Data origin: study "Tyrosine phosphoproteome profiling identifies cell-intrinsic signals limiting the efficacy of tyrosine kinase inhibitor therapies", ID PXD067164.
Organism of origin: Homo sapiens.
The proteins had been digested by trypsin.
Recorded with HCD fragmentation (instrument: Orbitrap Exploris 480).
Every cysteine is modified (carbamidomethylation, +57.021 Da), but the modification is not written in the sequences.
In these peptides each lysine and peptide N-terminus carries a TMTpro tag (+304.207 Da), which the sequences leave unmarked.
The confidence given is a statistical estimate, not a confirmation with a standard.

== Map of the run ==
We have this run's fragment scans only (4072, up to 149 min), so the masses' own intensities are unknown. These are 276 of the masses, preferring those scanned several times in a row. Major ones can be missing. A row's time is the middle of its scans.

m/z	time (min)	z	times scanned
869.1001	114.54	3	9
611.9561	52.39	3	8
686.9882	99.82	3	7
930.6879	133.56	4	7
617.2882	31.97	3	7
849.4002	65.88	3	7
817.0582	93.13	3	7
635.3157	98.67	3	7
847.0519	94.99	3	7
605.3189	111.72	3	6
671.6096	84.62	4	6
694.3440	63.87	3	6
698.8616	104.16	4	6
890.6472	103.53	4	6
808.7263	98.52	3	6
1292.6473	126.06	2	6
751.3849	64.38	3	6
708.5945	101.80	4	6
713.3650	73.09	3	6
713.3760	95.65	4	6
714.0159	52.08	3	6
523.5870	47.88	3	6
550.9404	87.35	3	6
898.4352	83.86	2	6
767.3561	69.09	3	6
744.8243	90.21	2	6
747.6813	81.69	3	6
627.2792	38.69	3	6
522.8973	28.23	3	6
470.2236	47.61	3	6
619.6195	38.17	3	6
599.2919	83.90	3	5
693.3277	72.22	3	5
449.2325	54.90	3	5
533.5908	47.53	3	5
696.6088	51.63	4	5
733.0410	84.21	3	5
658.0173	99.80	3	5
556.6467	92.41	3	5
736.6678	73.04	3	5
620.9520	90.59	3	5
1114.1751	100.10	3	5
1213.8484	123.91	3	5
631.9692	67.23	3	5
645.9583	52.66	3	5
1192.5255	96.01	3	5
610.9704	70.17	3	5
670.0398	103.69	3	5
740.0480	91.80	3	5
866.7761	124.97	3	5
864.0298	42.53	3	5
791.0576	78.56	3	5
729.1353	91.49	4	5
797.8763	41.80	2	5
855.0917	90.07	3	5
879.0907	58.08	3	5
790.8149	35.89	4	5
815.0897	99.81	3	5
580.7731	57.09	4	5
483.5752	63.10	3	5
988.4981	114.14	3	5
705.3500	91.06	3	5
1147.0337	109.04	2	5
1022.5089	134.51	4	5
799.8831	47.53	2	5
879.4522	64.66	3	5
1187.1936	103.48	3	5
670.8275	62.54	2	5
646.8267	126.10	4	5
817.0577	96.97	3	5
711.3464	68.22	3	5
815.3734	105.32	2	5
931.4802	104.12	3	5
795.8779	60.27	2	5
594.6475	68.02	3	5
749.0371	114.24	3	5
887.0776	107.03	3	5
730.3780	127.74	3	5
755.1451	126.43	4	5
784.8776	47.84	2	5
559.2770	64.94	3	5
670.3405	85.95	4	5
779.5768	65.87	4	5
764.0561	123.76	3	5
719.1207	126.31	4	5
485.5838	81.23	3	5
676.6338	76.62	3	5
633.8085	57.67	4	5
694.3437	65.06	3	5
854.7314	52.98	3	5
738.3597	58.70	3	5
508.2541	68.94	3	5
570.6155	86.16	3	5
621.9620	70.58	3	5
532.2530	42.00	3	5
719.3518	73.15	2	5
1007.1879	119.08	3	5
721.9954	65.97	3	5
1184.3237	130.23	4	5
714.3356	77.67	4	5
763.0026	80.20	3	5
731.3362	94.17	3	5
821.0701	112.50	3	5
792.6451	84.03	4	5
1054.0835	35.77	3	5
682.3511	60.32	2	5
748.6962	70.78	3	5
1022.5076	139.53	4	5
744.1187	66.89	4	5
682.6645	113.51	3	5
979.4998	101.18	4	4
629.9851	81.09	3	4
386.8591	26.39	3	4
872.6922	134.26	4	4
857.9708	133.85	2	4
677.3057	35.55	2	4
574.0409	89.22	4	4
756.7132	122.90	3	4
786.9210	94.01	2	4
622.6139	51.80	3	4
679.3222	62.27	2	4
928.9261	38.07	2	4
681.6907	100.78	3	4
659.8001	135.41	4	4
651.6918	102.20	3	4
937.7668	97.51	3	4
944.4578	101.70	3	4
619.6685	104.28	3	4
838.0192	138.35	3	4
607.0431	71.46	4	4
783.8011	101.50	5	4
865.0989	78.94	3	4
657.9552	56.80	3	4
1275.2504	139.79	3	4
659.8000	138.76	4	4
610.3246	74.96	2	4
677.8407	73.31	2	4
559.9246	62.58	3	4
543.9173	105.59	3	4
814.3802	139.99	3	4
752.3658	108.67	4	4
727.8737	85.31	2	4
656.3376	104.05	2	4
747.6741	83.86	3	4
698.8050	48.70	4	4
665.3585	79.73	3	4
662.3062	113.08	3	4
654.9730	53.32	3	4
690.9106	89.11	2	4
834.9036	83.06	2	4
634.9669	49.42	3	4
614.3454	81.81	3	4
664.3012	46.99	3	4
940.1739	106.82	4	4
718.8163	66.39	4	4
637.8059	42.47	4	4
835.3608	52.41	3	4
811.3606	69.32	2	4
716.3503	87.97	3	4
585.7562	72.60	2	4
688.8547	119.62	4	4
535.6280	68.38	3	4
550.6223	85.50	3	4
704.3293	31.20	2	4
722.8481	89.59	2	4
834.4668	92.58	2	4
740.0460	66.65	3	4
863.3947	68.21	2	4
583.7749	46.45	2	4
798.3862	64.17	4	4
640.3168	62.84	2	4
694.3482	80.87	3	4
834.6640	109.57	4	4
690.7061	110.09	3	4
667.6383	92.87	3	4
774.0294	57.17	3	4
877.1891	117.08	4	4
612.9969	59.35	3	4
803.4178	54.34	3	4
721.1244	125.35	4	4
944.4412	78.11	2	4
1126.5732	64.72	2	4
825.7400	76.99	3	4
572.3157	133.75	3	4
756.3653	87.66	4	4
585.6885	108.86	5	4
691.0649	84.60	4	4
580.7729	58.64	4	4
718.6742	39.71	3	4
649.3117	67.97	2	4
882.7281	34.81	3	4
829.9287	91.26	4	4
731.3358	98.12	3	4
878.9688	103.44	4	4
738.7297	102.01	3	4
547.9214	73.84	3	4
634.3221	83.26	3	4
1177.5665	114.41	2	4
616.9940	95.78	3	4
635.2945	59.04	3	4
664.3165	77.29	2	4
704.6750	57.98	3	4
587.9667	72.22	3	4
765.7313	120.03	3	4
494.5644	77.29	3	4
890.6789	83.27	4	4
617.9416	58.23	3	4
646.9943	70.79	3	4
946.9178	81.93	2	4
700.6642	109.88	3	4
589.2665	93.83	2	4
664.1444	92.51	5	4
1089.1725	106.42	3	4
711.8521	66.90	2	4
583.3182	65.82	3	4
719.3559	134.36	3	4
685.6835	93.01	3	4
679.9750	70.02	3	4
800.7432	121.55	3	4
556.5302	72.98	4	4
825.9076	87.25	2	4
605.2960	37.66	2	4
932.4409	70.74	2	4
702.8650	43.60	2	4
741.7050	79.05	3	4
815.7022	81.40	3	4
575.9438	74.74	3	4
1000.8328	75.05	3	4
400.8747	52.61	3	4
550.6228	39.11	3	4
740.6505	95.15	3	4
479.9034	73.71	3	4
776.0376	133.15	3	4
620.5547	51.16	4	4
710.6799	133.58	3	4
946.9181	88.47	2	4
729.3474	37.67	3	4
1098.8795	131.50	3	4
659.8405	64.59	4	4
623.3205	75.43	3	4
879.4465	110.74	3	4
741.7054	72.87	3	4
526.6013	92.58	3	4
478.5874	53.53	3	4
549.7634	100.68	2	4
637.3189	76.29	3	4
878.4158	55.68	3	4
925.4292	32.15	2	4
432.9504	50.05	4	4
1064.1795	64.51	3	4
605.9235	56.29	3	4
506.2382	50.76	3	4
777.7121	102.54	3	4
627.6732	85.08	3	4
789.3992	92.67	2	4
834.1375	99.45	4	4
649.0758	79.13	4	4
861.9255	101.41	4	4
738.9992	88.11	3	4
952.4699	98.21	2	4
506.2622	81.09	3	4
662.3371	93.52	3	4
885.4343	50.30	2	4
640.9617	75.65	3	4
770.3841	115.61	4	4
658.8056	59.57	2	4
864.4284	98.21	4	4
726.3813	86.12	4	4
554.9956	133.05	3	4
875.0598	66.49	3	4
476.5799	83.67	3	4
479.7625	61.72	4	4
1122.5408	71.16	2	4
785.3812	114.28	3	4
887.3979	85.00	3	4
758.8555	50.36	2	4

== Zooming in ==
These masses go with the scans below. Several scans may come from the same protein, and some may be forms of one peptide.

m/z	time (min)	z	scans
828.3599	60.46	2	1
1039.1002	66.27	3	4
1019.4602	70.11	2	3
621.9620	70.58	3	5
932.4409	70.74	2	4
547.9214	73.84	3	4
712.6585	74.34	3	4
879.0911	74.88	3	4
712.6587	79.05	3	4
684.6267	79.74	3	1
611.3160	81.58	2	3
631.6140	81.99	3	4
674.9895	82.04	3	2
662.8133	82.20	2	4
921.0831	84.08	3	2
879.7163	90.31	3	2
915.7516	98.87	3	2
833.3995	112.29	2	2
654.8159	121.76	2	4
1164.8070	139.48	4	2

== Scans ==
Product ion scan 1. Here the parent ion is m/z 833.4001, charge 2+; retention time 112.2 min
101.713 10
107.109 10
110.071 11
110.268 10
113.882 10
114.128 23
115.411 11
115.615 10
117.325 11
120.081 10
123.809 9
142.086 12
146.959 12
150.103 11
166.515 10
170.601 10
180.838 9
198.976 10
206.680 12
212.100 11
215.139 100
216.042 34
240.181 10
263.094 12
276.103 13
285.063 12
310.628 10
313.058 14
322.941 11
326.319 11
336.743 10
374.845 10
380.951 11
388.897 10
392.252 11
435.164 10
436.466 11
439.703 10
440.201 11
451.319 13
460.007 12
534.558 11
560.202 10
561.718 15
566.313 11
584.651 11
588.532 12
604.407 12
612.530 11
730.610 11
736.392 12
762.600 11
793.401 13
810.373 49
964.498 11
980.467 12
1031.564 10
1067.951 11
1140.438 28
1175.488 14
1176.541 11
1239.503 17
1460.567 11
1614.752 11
Annotated peaks:
215.139	y2
216.042	imm Y(ph)
810.373	b5
1140.438	b7
1239.503	b8
Match: SCGSNSY(+79.97)VLVPV
Match confidence: highly likely, 90%

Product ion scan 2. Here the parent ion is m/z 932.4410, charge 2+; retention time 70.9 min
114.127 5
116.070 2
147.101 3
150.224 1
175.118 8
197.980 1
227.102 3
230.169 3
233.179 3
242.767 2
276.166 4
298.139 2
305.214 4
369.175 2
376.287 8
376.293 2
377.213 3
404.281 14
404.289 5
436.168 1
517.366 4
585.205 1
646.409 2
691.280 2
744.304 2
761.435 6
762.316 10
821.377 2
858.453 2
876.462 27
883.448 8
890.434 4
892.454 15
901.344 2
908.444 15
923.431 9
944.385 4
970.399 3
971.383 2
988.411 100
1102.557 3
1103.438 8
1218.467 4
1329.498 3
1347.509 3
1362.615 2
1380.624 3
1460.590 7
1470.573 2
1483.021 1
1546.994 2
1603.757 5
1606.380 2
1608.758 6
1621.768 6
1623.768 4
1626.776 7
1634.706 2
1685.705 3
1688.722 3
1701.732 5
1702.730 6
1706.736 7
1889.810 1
Annotated peaks:
175.118	y1
227.102	int PE
276.166	y2
298.139	int PEA
305.214	tag ion
369.175	int PEAA
376.287	a1
377.213	y3
404.281	b1
517.366	b2
646.409	b3
691.280	y5
744.304	y6-H2O
761.435	b4
762.316	y6
858.453	b5-H2O
876.462	b5
883.448	parent-H3PO4++
923.431	parent-H2O++
970.399	y8-H2O
971.383	y8-NH3
988.411	y8
1102.557	b7
1103.438	y9
1218.467	y10
1329.498	y11-H2O
1347.509	y11
1460.590	y12
Match: VLEDDPEAAY(+79.97)TTR
Match confidence: almost certain, 99%

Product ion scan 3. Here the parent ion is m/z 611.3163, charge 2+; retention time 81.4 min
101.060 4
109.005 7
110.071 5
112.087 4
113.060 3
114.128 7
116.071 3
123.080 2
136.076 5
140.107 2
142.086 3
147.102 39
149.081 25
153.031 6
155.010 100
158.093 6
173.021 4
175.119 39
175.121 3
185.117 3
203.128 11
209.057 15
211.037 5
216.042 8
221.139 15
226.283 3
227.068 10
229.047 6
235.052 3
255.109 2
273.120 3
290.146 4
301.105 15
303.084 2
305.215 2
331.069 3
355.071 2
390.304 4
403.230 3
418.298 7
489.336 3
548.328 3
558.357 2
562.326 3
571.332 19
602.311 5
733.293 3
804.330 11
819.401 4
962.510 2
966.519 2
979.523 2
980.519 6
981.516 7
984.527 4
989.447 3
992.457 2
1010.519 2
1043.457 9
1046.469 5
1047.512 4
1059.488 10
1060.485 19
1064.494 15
Annotated peaks:
112.087	imm R-NH3
136.076	imm Y
158.093	y1-NH3
175.119	y1
216.042	imm Y(ph)
273.120	y2-NH3
290.146	y2
305.215	tag ion
390.304	a1
403.230	y3
418.298	b1
489.336	b2
558.357	b3-H2O
562.326	parent-H3PO4++
602.311	parent-H2O++
733.293	y5
804.330	y6
819.401	b4
1047.512	b6
Match: LASY(+79.97)LDR
Match confidence: almost certain, 99%

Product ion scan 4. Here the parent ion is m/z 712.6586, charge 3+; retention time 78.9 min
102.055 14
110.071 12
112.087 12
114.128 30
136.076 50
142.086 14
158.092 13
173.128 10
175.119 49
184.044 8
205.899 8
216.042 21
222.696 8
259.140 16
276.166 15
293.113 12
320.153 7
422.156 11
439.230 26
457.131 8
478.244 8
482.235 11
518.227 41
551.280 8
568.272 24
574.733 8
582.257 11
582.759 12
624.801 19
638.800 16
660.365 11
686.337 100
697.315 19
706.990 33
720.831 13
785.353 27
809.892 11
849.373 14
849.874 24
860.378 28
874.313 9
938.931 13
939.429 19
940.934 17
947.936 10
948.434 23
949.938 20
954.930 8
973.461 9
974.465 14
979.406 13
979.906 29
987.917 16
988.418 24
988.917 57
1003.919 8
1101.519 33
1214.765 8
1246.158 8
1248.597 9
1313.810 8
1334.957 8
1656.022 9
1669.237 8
Annotated peaks:
102.055	imm E
112.087	imm R-NH3
136.076	imm Y
158.092	y1-NH3
175.119	y1
216.042	imm Y(ph)
259.140	y2-NH3
276.166	y2
422.156	int YEE
439.230	y3
518.227	b5++
568.272	y4
582.257	b6++
582.759	b6++ iso1
638.800	b7++
660.365	b3-NH3
697.315	y5
849.373	b10++
849.874	b10++ iso1
860.378	y6
973.461	y7
1101.519	y8
Match: SREY(+79.97)DQLYEEYTR
Match confidence: almost certain, 99%

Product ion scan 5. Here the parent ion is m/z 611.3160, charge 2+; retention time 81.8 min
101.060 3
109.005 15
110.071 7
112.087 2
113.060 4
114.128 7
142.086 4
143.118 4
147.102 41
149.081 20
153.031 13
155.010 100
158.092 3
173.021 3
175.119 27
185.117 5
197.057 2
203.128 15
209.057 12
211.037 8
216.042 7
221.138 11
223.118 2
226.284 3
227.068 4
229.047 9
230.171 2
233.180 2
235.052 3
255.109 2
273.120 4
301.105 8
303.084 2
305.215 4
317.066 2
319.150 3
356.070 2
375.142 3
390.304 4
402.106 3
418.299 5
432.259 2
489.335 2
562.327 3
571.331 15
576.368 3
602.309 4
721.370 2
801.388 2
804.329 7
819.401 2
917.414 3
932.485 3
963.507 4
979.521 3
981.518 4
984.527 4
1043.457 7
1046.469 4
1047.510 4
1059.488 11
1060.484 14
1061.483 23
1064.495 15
The same precursor as scan 3 and at about the same time. Shared peaks include that scan's b1, b2, b4, b6, y1 and y6.
Annotated peaks:
112.087	imm R-NH3
158.092	y1-NH3
175.119	y1
216.042	imm Y(ph)
273.120	y2-NH3
305.215	tag ion
390.304	a1
418.299	b1
489.335	b2
562.327	parent-H3PO4++
576.368	b3
602.309	parent-H2O++
801.388	b4-H2O
804.329	y6
819.401	b4
932.485	b5
1047.510	b6
Match: LASY(+79.97)LDR
Match confidence: highly likely, 90%

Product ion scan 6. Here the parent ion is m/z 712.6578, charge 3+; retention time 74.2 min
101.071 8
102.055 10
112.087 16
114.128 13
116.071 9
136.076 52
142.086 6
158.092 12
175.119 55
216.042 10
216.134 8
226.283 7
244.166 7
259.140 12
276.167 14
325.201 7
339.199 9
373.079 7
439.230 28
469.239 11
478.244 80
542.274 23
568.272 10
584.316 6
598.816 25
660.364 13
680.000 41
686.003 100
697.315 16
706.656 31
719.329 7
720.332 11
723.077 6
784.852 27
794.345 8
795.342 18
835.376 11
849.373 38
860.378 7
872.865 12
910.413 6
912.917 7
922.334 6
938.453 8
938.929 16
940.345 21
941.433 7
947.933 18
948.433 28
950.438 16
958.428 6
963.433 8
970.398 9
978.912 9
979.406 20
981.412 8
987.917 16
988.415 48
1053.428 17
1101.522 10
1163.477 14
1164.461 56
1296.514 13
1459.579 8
Same precursor as scan 4, but 5 min earlier. A modification may sit on another residue here, which would move the fragments between the two sites. Recurring here: that scan's b10++, y1, y2, y3, y4 and y5.
Annotated peaks:
101.071	imm Q
102.055	imm E
112.087	imm R-NH3
136.076	imm Y
158.092	y1-NH3
175.119	y1
216.042	imm Y(ph)
259.140	y2-NH3
276.167	y2
339.199	b3++
373.079	int Y(+79.97)E
439.230	y3
469.239	b5-H2O++
478.244	b5++
542.274	b6++
568.272	y4
598.816	b7++
660.364	b3-NH3
680.000	parent-H3PO4+++
697.315	y5
706.656	parent-H2O+++
720.332	b8++
784.852	b9++
849.373	b10++
872.865	y12++
922.334	y6-H2O
938.453	b5-NH3
940.345	y6
1053.428	y7
1163.477	y8-H2O
1164.461	y8-NH3
1296.514	y9
1459.579	y10
Match: SREYDQLY(+79.97)EEYTR
Match confidence: almost certain, 99%

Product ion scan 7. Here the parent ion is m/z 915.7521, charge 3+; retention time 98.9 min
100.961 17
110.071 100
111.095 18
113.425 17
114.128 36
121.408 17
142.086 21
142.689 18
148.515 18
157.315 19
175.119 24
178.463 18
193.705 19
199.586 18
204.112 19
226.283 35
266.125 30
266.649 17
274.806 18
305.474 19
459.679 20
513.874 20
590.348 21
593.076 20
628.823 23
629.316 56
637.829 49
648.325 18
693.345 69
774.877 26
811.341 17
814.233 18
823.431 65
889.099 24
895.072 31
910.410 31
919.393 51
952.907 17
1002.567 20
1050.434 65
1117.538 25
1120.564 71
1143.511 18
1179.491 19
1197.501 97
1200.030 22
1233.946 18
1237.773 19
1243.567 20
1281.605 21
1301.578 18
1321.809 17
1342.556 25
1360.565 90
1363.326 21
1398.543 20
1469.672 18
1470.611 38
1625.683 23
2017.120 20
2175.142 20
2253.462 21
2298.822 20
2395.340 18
Annotated peaks:
110.071	imm H
175.119	y1
266.125	int HQ
629.316	b9++
693.345	b10++
774.877	b11++
823.431	b5
919.393	y7
952.907	y15-H2O++
1050.434	y8
1120.564	b8
1179.491	y9-H2O
1197.501	y9
1200.030	b17++
1342.556	y10-H2O
1360.565	y10
1470.611	y11-H2O
1625.683	y12
Match: GLCTSPAEHQYFMTEY(+79.97)VATR
Match confidence: highly likely, 90%

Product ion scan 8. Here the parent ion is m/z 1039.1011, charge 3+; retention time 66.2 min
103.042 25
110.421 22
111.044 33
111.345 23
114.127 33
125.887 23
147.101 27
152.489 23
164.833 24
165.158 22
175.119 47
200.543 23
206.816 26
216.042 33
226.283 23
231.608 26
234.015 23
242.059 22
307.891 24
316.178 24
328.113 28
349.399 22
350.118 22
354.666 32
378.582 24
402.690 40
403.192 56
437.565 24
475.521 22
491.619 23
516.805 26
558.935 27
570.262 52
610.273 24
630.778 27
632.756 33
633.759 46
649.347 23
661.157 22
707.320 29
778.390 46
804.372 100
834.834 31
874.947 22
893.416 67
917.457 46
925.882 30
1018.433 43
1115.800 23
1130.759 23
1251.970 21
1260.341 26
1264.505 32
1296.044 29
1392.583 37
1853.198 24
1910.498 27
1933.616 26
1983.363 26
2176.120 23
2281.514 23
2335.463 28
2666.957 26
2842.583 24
Annotated peaks:
175.119	y1
216.042	imm Y(ph)
402.690	y6++
570.262	y4
649.347	b3
707.320	y5
778.390	b4
804.372	y6
893.416	b5
917.457	y7
1264.505	b7
Match: NETEDQY(+79.97)ALM(+15.99)EDEDDLPHHEER
Match confidence: highly likely, 90%

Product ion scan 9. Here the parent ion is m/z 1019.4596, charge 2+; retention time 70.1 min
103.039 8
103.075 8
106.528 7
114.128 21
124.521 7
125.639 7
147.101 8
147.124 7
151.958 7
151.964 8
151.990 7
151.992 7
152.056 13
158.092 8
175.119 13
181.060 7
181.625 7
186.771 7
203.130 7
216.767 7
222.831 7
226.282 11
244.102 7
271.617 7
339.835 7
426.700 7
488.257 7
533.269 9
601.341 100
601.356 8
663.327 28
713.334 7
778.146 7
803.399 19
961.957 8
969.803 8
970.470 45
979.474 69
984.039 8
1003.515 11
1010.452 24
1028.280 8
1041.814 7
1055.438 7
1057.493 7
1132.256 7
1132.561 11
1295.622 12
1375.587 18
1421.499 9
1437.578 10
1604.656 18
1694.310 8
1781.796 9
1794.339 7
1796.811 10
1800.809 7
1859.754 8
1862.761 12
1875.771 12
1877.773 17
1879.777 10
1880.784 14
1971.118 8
Annotated peaks:
158.092	y1-NH3
175.119	y1
488.257	y4
601.341	y5
663.327	b3
803.399	y7
970.470	parent-H3PO4++
1003.515	y9
1010.452	parent-H2O++
1132.561	y10
1375.587	y11
1437.578	b9
1604.656	y13
Match: ENDY(+79.97)ESISDLQQGR
Match confidence: almost certain, 99%

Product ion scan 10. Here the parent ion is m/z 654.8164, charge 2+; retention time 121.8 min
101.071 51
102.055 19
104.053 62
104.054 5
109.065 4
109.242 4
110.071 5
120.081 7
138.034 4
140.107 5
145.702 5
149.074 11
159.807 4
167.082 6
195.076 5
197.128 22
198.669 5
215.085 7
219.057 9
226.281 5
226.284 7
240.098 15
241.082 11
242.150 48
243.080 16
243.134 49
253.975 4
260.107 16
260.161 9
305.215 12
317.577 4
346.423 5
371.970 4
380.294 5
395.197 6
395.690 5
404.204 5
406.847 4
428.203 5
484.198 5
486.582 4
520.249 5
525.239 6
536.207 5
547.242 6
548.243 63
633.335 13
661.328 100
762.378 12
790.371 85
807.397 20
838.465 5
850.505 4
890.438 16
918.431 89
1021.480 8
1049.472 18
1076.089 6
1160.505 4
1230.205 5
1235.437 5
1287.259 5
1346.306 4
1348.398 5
Annotated peaks:
101.071	imm Q
102.055	imm E
104.053	imm M
242.150	y2-H2O
243.134	y2-NH3
260.107	int QM
260.161	y2
305.215	tag ion
520.249	a1
548.243	b1
633.335	a2
661.328	b2
762.378	a3
790.371	b3
890.438	a4
918.431	b4
1021.480	a5
1049.472	b5
1160.505	b6-NH3
Match: Y(+79.97)LEQMQI
Match confidence: almost certain, 99%

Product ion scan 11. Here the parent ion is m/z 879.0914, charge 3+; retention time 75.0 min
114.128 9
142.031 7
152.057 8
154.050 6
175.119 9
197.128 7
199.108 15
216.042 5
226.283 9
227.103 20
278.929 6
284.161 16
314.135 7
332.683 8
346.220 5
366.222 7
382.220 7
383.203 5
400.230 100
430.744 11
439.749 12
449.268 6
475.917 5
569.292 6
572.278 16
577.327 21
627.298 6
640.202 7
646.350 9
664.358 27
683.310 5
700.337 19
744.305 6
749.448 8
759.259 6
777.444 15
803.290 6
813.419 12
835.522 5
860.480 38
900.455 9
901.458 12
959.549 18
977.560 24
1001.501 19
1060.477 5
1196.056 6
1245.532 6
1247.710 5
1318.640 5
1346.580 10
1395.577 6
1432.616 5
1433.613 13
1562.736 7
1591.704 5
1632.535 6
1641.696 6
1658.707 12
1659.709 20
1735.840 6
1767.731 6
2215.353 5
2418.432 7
Annotated peaks:
175.119	y1
197.128	int VP
199.108	int PE-CO
216.042	imm Y(ph)
227.103	int PE
314.135	int PES
382.220	y3-H2O
383.203	y3-NH3
400.230	y3
449.268	b2
572.278	y5
577.327	b3
646.350	b4-H2O
664.358	b4
683.310	y6-NH3
700.337	y6
749.448	a5
759.259	int PESTY(+79.97)T
777.444	b5
813.419	y7
860.480	b6-H2O
900.455	y8
959.549	b7-H2O
977.560	b7
1001.501	y9
1432.616	y12
1658.707	y14
1659.709	y14 iso1
Match: SGQSLTVPESTY(+79.97)TSIQGDPQR
Match confidence: almost certain, 98%

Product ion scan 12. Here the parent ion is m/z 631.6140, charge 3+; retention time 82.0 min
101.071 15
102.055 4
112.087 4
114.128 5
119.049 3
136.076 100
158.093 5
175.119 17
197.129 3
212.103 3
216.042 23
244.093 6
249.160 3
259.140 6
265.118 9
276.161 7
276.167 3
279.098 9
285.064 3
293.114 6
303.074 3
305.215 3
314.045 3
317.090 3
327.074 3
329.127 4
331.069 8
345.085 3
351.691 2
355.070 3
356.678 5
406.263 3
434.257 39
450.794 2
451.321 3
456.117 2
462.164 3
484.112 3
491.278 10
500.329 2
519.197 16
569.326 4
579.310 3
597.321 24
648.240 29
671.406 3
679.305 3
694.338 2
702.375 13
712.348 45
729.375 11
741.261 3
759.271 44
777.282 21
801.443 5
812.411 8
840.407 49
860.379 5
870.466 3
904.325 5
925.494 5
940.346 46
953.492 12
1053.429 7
Compared with scan 6, the neutral mass is about 243.13 Da lighter. Shared peaks include that scan's y1, y2, y6 and y7.
Annotated peaks:
101.071	imm Q
102.055	imm E
112.087	imm R-NH3
136.076	imm Y
158.093	y1-NH3
175.119	y1
216.042	imm Y(ph)
244.093	int DQ
259.140	y2-NH3
265.118	int YE-CO
276.167	y2
279.098	int YD
293.114	int YE
305.215	tag ion
317.090	int Y(+79.97)T-CO
327.074	int Y(+79.97)T-H2O
345.085	int Y(+79.97)T
406.263	a1
434.257	b1
462.164	y6-NH3++
519.197	y3
569.326	a2
579.310	b2-H2O
597.321	b2
648.240	y4
694.338	b3-H2O
712.348	b3
759.271	y5-H2O
777.282	y5
812.411	a4
840.407	b4
925.494	a5
940.346	y6
953.492	b5
1053.429	y7
Match: EYDQLYEEY(+79.97)TR
Match confidence: almost certain, 99%

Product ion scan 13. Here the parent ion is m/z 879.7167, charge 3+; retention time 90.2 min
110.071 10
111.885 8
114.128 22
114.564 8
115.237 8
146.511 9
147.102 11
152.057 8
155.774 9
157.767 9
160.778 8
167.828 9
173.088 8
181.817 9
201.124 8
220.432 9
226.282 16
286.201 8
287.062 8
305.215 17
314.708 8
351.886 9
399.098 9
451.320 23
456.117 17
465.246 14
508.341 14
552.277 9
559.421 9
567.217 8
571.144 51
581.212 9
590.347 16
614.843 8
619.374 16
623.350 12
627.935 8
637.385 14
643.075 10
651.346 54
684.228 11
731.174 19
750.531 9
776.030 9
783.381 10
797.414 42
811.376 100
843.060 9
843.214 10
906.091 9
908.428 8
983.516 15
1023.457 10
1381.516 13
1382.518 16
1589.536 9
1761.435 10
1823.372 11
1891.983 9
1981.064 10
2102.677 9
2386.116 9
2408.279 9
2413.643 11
Annotated peaks:
305.215	tag ion
451.320	y1
456.117	int PDY(+79.97)
465.246	b1
508.341	y2
552.277	b2
571.144	int PDY(+79.97)D
619.374	y3-H2O
623.350	a3
637.385	y3
651.346	b3
684.228	int PDY(+79.97)DL
783.381	a4
797.414	y4
811.376	b4
908.428	b5
983.516	y6
1023.457	b6
1381.516	b8
1382.518	b8 iso1
Match: CSVCPDY(+79.97)DLCSVCEGK
Match confidence: almost certain, 99%

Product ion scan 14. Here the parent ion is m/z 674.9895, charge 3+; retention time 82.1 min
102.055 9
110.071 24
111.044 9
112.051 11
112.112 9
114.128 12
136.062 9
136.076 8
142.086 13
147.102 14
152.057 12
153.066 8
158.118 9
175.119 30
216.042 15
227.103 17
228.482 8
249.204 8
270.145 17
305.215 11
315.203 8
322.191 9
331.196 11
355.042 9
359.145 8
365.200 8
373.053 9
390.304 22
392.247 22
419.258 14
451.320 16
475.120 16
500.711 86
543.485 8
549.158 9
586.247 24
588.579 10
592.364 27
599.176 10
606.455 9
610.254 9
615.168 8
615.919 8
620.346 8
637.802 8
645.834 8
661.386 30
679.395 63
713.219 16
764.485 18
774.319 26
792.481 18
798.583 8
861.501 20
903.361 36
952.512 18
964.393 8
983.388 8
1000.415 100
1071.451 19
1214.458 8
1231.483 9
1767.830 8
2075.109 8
Annotated peaks:
102.055	imm E
136.076	imm Y
175.119	y1
216.042	imm Y(ph)
227.103	int PE
305.215	tag ion
392.247	b1
500.711	y7++
592.364	b3
599.176	int PEY(+79.97)E
661.386	b4-H2O
679.395	b4
713.219	int PEY(+79.97)EN
764.485	a5
774.319	y5
792.481	b5
903.361	y6
952.512	b6
983.388	y7-NH3
1000.415	y7
1071.451	y8
1214.458	y9-NH3
1231.483	y9
Match: SVTSLCAPEY(+79.97)ENIR
Match confidence: almost certain, 99%

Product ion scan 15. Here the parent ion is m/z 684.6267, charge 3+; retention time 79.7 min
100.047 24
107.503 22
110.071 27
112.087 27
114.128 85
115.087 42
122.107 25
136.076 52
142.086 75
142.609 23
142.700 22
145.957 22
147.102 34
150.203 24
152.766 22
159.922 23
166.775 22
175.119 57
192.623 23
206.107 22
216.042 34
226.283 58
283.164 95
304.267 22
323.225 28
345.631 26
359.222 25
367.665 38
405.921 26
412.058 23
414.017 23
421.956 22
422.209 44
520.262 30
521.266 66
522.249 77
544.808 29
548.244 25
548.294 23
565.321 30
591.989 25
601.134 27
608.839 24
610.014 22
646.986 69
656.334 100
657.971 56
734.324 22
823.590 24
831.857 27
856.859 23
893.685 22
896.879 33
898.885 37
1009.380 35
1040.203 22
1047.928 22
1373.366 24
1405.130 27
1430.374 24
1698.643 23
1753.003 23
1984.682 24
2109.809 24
Annotated peaks:
112.087	imm R-NH3
136.076	imm Y
175.119	y1
216.042	imm Y(ph)
283.164	y4++
422.209	y6++
522.249	y8++
548.244	b1
548.294	y4-NH3
565.321	y4
734.324	b2
1009.380	b4
Match: Y(+79.97)WCDAEYDAYRR
Match confidence: almost certain, 99%

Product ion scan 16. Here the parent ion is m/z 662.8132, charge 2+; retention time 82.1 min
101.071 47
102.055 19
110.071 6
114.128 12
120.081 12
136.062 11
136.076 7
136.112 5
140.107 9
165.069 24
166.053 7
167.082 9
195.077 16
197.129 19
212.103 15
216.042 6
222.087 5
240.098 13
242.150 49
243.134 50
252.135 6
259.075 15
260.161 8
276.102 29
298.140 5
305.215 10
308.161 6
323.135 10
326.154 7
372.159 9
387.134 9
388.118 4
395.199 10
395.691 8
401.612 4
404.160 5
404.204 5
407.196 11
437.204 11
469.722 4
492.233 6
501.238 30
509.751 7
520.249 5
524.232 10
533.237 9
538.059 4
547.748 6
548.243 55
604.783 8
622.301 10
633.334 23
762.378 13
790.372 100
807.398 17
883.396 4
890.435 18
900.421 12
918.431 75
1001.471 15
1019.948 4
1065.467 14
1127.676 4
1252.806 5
Relative to scan 10, the neutral mass is about 15.99 Da heavier. Recurring here: scan 10's b1, b3, b4 and y2. Moved by the same mass: scan 10's b5 to 1065.467.
Annotated peaks:
101.071	imm Q
102.055	imm E
136.076	imm Y
216.042	imm Y(ph)
242.150	y2-H2O
243.134	y2-NH3
260.161	y2
305.215	tag ion
404.160	int QM(+15.99)Q
407.196	y3
520.249	a1
548.243	b1
633.334	a2
762.378	a3
790.372	b3
890.435	a4
900.421	b4-H2O
918.431	b4
1001.471	b5-CH4SO
1065.467	b5
Match: Y(+79.97)LEQM(+15.99)QI
Match confidence: almost certain, 99%

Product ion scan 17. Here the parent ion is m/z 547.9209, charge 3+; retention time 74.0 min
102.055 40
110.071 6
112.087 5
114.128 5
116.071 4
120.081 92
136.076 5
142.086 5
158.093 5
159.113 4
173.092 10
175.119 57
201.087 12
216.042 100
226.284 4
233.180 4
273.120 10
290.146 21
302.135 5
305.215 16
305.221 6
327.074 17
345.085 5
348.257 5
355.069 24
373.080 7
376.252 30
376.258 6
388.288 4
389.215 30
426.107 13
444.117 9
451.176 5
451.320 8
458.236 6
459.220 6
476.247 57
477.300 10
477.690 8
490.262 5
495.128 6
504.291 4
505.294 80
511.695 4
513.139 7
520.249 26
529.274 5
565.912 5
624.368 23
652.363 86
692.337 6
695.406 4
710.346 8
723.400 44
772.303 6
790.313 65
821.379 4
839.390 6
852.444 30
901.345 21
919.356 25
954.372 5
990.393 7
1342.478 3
Annotated peaks:
102.055	imm E
112.087	imm R-NH3
120.081	imm F
136.076	imm Y
158.093	y1-NH3
173.092	int AE-CO
175.119	y1
201.087	int AE
216.042	imm Y(ph)
273.120	y2-NH3
290.146	y2
302.135	int SVD
305.215	tag ion
345.085	int EY(+79.97)-CO
348.257	a1
355.069	int EY(+79.97)-H2O
373.080	int EY(+79.97)
376.252	b1
389.215	y3
426.107	int AEY(+79.97)-H2O
444.117	int AEY(+79.97)
451.176	y7-H2O++
458.236	y4-H2O
459.220	y4-NH3
476.247	y4
477.300	a2
505.294	b2
529.274	y5-H2O
624.368	a3
652.363	b3
695.406	a4
723.400	b4
772.303	y6-H2O
790.313	y6
821.379	parent++
852.444	b5
901.345	y7-H2O
919.356	y7
990.393	y8
Match: AEFAEY(+79.97)ASVDR
Match confidence: highly likely, 95%

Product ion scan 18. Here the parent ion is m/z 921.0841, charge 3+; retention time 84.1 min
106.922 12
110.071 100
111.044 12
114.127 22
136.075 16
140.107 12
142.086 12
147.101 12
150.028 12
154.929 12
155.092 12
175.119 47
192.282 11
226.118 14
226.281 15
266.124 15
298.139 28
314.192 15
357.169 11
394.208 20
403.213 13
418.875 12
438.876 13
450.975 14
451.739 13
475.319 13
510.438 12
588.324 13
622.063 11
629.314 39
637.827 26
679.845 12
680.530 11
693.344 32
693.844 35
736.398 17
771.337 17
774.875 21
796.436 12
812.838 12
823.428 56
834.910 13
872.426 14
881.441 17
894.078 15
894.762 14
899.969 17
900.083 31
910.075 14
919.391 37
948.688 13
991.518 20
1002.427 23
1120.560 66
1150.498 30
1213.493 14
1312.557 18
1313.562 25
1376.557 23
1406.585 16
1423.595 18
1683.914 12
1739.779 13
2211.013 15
Relative to scan 7, this peptide measures about 16.00 Da heavier. The peaks in common include that scan's b5, b8, b9++, b10++, b11++, y1 and y7. Moved by the same mass: scan 7's y9 to 1213.493, y10 to 1376.557.
Annotated peaks:
110.071	imm H
136.075	imm Y
175.119	y1
298.139	int PAE
475.319	b2
629.314	b9++
693.344	b10++
693.844	b10++ iso1
736.398	b4
774.875	b11++
823.428	b5
919.391	y7
991.518	b7
1002.427	y8-CH4SO
1120.560	b8
1213.493	y9
1312.557	y10-CH4SO
1313.562	y10-CH4SO iso1
1376.557	y10
Match: GLCTSPAEHQYFM(+15.99)TEY(+79.97)VATR
Match confidence: almost certain, 99%

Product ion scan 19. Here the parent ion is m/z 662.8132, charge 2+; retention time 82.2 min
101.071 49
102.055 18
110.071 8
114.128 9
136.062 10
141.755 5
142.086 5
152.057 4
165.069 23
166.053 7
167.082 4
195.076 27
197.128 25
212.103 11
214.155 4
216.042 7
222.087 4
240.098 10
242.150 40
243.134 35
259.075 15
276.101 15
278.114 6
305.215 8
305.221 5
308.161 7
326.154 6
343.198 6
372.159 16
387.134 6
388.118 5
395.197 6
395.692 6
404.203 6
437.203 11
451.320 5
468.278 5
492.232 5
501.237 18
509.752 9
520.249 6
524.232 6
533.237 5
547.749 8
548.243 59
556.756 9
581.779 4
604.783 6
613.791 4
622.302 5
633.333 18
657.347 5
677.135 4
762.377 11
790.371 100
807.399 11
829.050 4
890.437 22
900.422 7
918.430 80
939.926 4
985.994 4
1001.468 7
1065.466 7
Same precursor as scan 16 and at about the same time. Shared peaks include scan 16's b1, b3, b4 and b5.
Annotated peaks:
101.071	imm Q
102.055	imm E
216.042	imm Y(ph)
242.150	y2-H2O
243.134	y2-NH3
305.215	tag ion
343.198	y3-CH4SO
520.249	a1
548.243	b1
633.333	a2
762.377	a3
790.371	b3
890.437	a4
900.422	b4-H2O
918.430	b4
1001.468	b5-CH4SO
1065.466	b5
Match: Y(+79.97)LEQM(+15.99)QI
Match confidence: almost certain, 98%

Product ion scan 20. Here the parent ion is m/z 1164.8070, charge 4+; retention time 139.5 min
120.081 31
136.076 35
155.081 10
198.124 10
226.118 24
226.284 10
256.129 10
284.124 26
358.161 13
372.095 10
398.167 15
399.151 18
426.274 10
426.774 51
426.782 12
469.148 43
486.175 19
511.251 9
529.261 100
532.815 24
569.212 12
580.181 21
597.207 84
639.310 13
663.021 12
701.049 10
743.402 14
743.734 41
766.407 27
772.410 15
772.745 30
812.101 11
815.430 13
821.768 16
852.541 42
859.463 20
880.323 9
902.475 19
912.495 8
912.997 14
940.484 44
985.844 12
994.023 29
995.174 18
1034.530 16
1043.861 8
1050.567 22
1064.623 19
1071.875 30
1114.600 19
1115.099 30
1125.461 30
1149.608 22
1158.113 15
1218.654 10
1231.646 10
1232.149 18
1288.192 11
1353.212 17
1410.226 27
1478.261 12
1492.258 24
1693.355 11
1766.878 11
Annotated peaks:
120.081	imm F
136.076	imm Y
155.081	int PG
198.124	int PQ-CO
226.118	int PQ
284.124	int PGE
358.161	y3-NH3
372.095	int QY(+79.97)
398.167	int PGEN
426.774	b2++
469.148	int PQY(+79.97)
511.251	y5-H2O
529.261	y5
532.815	b4++
597.207	int PQY(+79.97)Q
639.310	y6-H2O
663.021	b11+++
743.402	b13+++
772.410	b14+++
772.745	b14+++ iso1
852.541	b2
912.495	b10++
912.997	b10++ iso1
940.484	b18+++
994.023	b11++
1043.861	b20+++
1050.567	b12++
1064.623	b4
1114.600	b13++
1115.099	b13++ iso1
1125.461	y9
1149.608	b14-NH3++
1158.113	b14++
1231.646	b15++
1232.149	b15++ iso1
1288.192	b16++
1410.226	b18++
1693.355	b23-NH3++
Match: KDPDERPTFEYIQSFLEDYFTATEPQY(+79.97)QPGENL
Match confidence: highly likely, 85%
Close rivals: none of these - less likely, 15%

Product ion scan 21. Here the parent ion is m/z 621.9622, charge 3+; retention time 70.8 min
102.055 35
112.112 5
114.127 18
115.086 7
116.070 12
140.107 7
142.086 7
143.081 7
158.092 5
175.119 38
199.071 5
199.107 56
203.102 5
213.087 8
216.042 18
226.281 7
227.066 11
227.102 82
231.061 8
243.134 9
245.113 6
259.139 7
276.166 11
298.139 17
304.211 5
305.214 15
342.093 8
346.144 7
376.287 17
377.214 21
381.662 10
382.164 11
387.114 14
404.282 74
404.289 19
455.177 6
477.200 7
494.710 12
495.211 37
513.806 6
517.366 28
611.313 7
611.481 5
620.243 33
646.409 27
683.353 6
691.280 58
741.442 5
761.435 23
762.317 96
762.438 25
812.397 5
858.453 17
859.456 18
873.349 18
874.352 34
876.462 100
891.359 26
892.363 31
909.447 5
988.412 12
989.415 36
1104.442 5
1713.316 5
Same neutral mass as scan 2, at another charge and at about the same time. Recurring here: scan 2's b4, b5, y1, y2, y3, y5, y6 and y8.
Annotated peaks:
102.055	imm E
115.086	int AA-CO
143.081	int AA
158.092	y1-NH3
175.119	y1
199.107	int PE-CO
203.102	int TT
213.087	int DP
216.042	imm Y(ph)
227.102	int PE
231.061	int DD
243.134	int LE
259.139	y2-NH3
276.166	y2
298.139	int PEA
305.214	tag ion
346.144	y5++
376.287	a1
377.214	y3
381.662	y6++
404.282	b1
494.710	y8++
517.366	b2
620.243	y4
646.409	b3
691.280	y5
761.435	b4
762.317	y6
858.453	b5-H2O
859.456	b5-H2O iso1
873.349	y7-H2O
876.462	b5
891.359	y7
988.412	y8
Match: VLEDDPEAAY(+79.97)TTR
Match confidence: almost certain, 99%

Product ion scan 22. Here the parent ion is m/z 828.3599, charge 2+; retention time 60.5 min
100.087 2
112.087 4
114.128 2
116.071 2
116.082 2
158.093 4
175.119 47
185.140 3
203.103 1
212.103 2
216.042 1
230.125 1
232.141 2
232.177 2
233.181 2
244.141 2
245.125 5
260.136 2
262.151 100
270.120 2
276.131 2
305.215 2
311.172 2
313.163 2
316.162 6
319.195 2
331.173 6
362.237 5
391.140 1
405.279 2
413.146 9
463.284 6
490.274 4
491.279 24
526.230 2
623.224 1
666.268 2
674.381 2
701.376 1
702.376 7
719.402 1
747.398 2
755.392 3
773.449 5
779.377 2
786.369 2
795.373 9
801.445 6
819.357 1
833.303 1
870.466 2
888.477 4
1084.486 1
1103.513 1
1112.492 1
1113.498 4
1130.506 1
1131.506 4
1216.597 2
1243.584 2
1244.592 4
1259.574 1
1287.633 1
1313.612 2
Annotated peaks:
112.087	imm R-NH3
158.093	y1-NH3
175.119	y1
216.042	imm Y(ph)
244.141	y2-H3PO4
305.215	tag ion
311.172	int VPN
362.237	b1
463.284	a2
491.279	b2
773.449	a5
779.377	parent-H3PO4++
801.445	b5
819.357	parent-H2O++
1084.486	b7-NH3
Match: GEVPNGY(+79.97)NVS(+79.97)R
Match confidence: almost certain, 98%

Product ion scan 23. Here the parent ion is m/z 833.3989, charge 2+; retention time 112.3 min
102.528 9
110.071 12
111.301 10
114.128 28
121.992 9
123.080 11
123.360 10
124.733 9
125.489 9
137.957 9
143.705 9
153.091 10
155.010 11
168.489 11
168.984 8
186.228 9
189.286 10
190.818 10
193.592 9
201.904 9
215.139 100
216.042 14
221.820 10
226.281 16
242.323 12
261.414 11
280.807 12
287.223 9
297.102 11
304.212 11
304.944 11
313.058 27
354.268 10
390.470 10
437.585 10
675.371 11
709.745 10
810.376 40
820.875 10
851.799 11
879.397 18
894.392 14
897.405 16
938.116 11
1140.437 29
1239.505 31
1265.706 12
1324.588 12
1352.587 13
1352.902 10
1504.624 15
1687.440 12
Same precursor as scan 1 and at about the same time. Shared peaks include that scan's b5, b7, b8 and y2.
Annotated peaks:
215.139	y2
216.042	imm Y(ph)
810.376	b5
879.397	b6-H2O
897.405	b6
1140.437	b7
1239.505	b8
1324.588	a9
1352.587	b9
Match: SCGSNSY(+79.97)VLVPV
Match confidence: almost certain, 99%

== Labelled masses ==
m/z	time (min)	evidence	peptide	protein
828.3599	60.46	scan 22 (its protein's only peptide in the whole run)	GEVPNGY(+79.97)NVS(+79.97)R	TRBV6-1 (or a close relative) (rests on one peptide)
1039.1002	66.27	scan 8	NETEDQY(+79.97)ALM(+15.99)EDEDDLPHHEER	PIK3R2
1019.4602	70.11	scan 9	ENDY(+79.97)ESISDLQQGR	PAG1
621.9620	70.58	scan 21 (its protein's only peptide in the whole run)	VLEDDPEAAY(+79.97)TTR	EPHA4 (or a close relative) (rests on one peptide)
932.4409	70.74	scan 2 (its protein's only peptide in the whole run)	VLEDDPEAAY(+79.97)TTR	EPHA4 (or a close relative) (rests on one peptide)
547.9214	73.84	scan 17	AEFAEY(+79.97)ASVDR	PAG1
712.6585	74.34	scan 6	SREYDQLY(+79.97)EEYTR	PIK3R2
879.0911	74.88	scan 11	SGQSLTVPESTY(+79.97)TSIQGDPQR	PAG1
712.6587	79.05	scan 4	SREY(+79.97)DQLYEEYTR	PIK3R2
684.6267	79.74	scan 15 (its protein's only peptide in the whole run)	Y(+79.97)WCDAEYDAYRR	SEC16A (rests on one peptide)
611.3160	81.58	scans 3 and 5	LASY(+79.97)LDR	KRT18 (or a close relative)
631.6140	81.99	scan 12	EYDQLYEEY(+79.97)TR	PIK3R2
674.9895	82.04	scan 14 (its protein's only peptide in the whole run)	SVTSLCAPEY(+79.97)ENIR	FGD6 (rests on one peptide)
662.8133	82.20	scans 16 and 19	Y(+79.97)LEQM(+15.99)QI	APLP2
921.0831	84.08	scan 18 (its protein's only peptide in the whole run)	GLCTSPAEHQYFM(+15.99)TEY(+79.97)VATR	MAPK7 (rests on one peptide)
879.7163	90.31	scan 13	CSVCPDY(+79.97)DLCSVCEGK	SQSTM1
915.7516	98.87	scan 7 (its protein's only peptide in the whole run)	GLCTSPAEHQYFMTEY(+79.97)VATR	MAPK7 (rests on one peptide)
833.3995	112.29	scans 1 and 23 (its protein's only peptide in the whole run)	SCGSNSY(+79.97)VLVPV	CX3CL1 (rests on one peptide)
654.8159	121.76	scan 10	Y(+79.97)LEQMQI	APLP2
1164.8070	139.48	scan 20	KDPDERPTFEYIQSFLEDYFTATEPQY(+79.97)QPGENL	YES1

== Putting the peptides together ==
- Scans 4, 6, 8 and 12: 3 peptides of Phosphatidylinositol 3-kinase regulatory subunit beta (PIK3R2, O00459). These scans cover residues 457-469 and 599-620 of its 728 residues.
- Scans 9, 11 and 17: 3 peptides of Phosphoprotein associated with glycosphingolipid-enriched microdomains 1 (PAG1, Q9NWQ8). These scans cover residues 222-232, 330-350 and 414-427 of its 432 residues.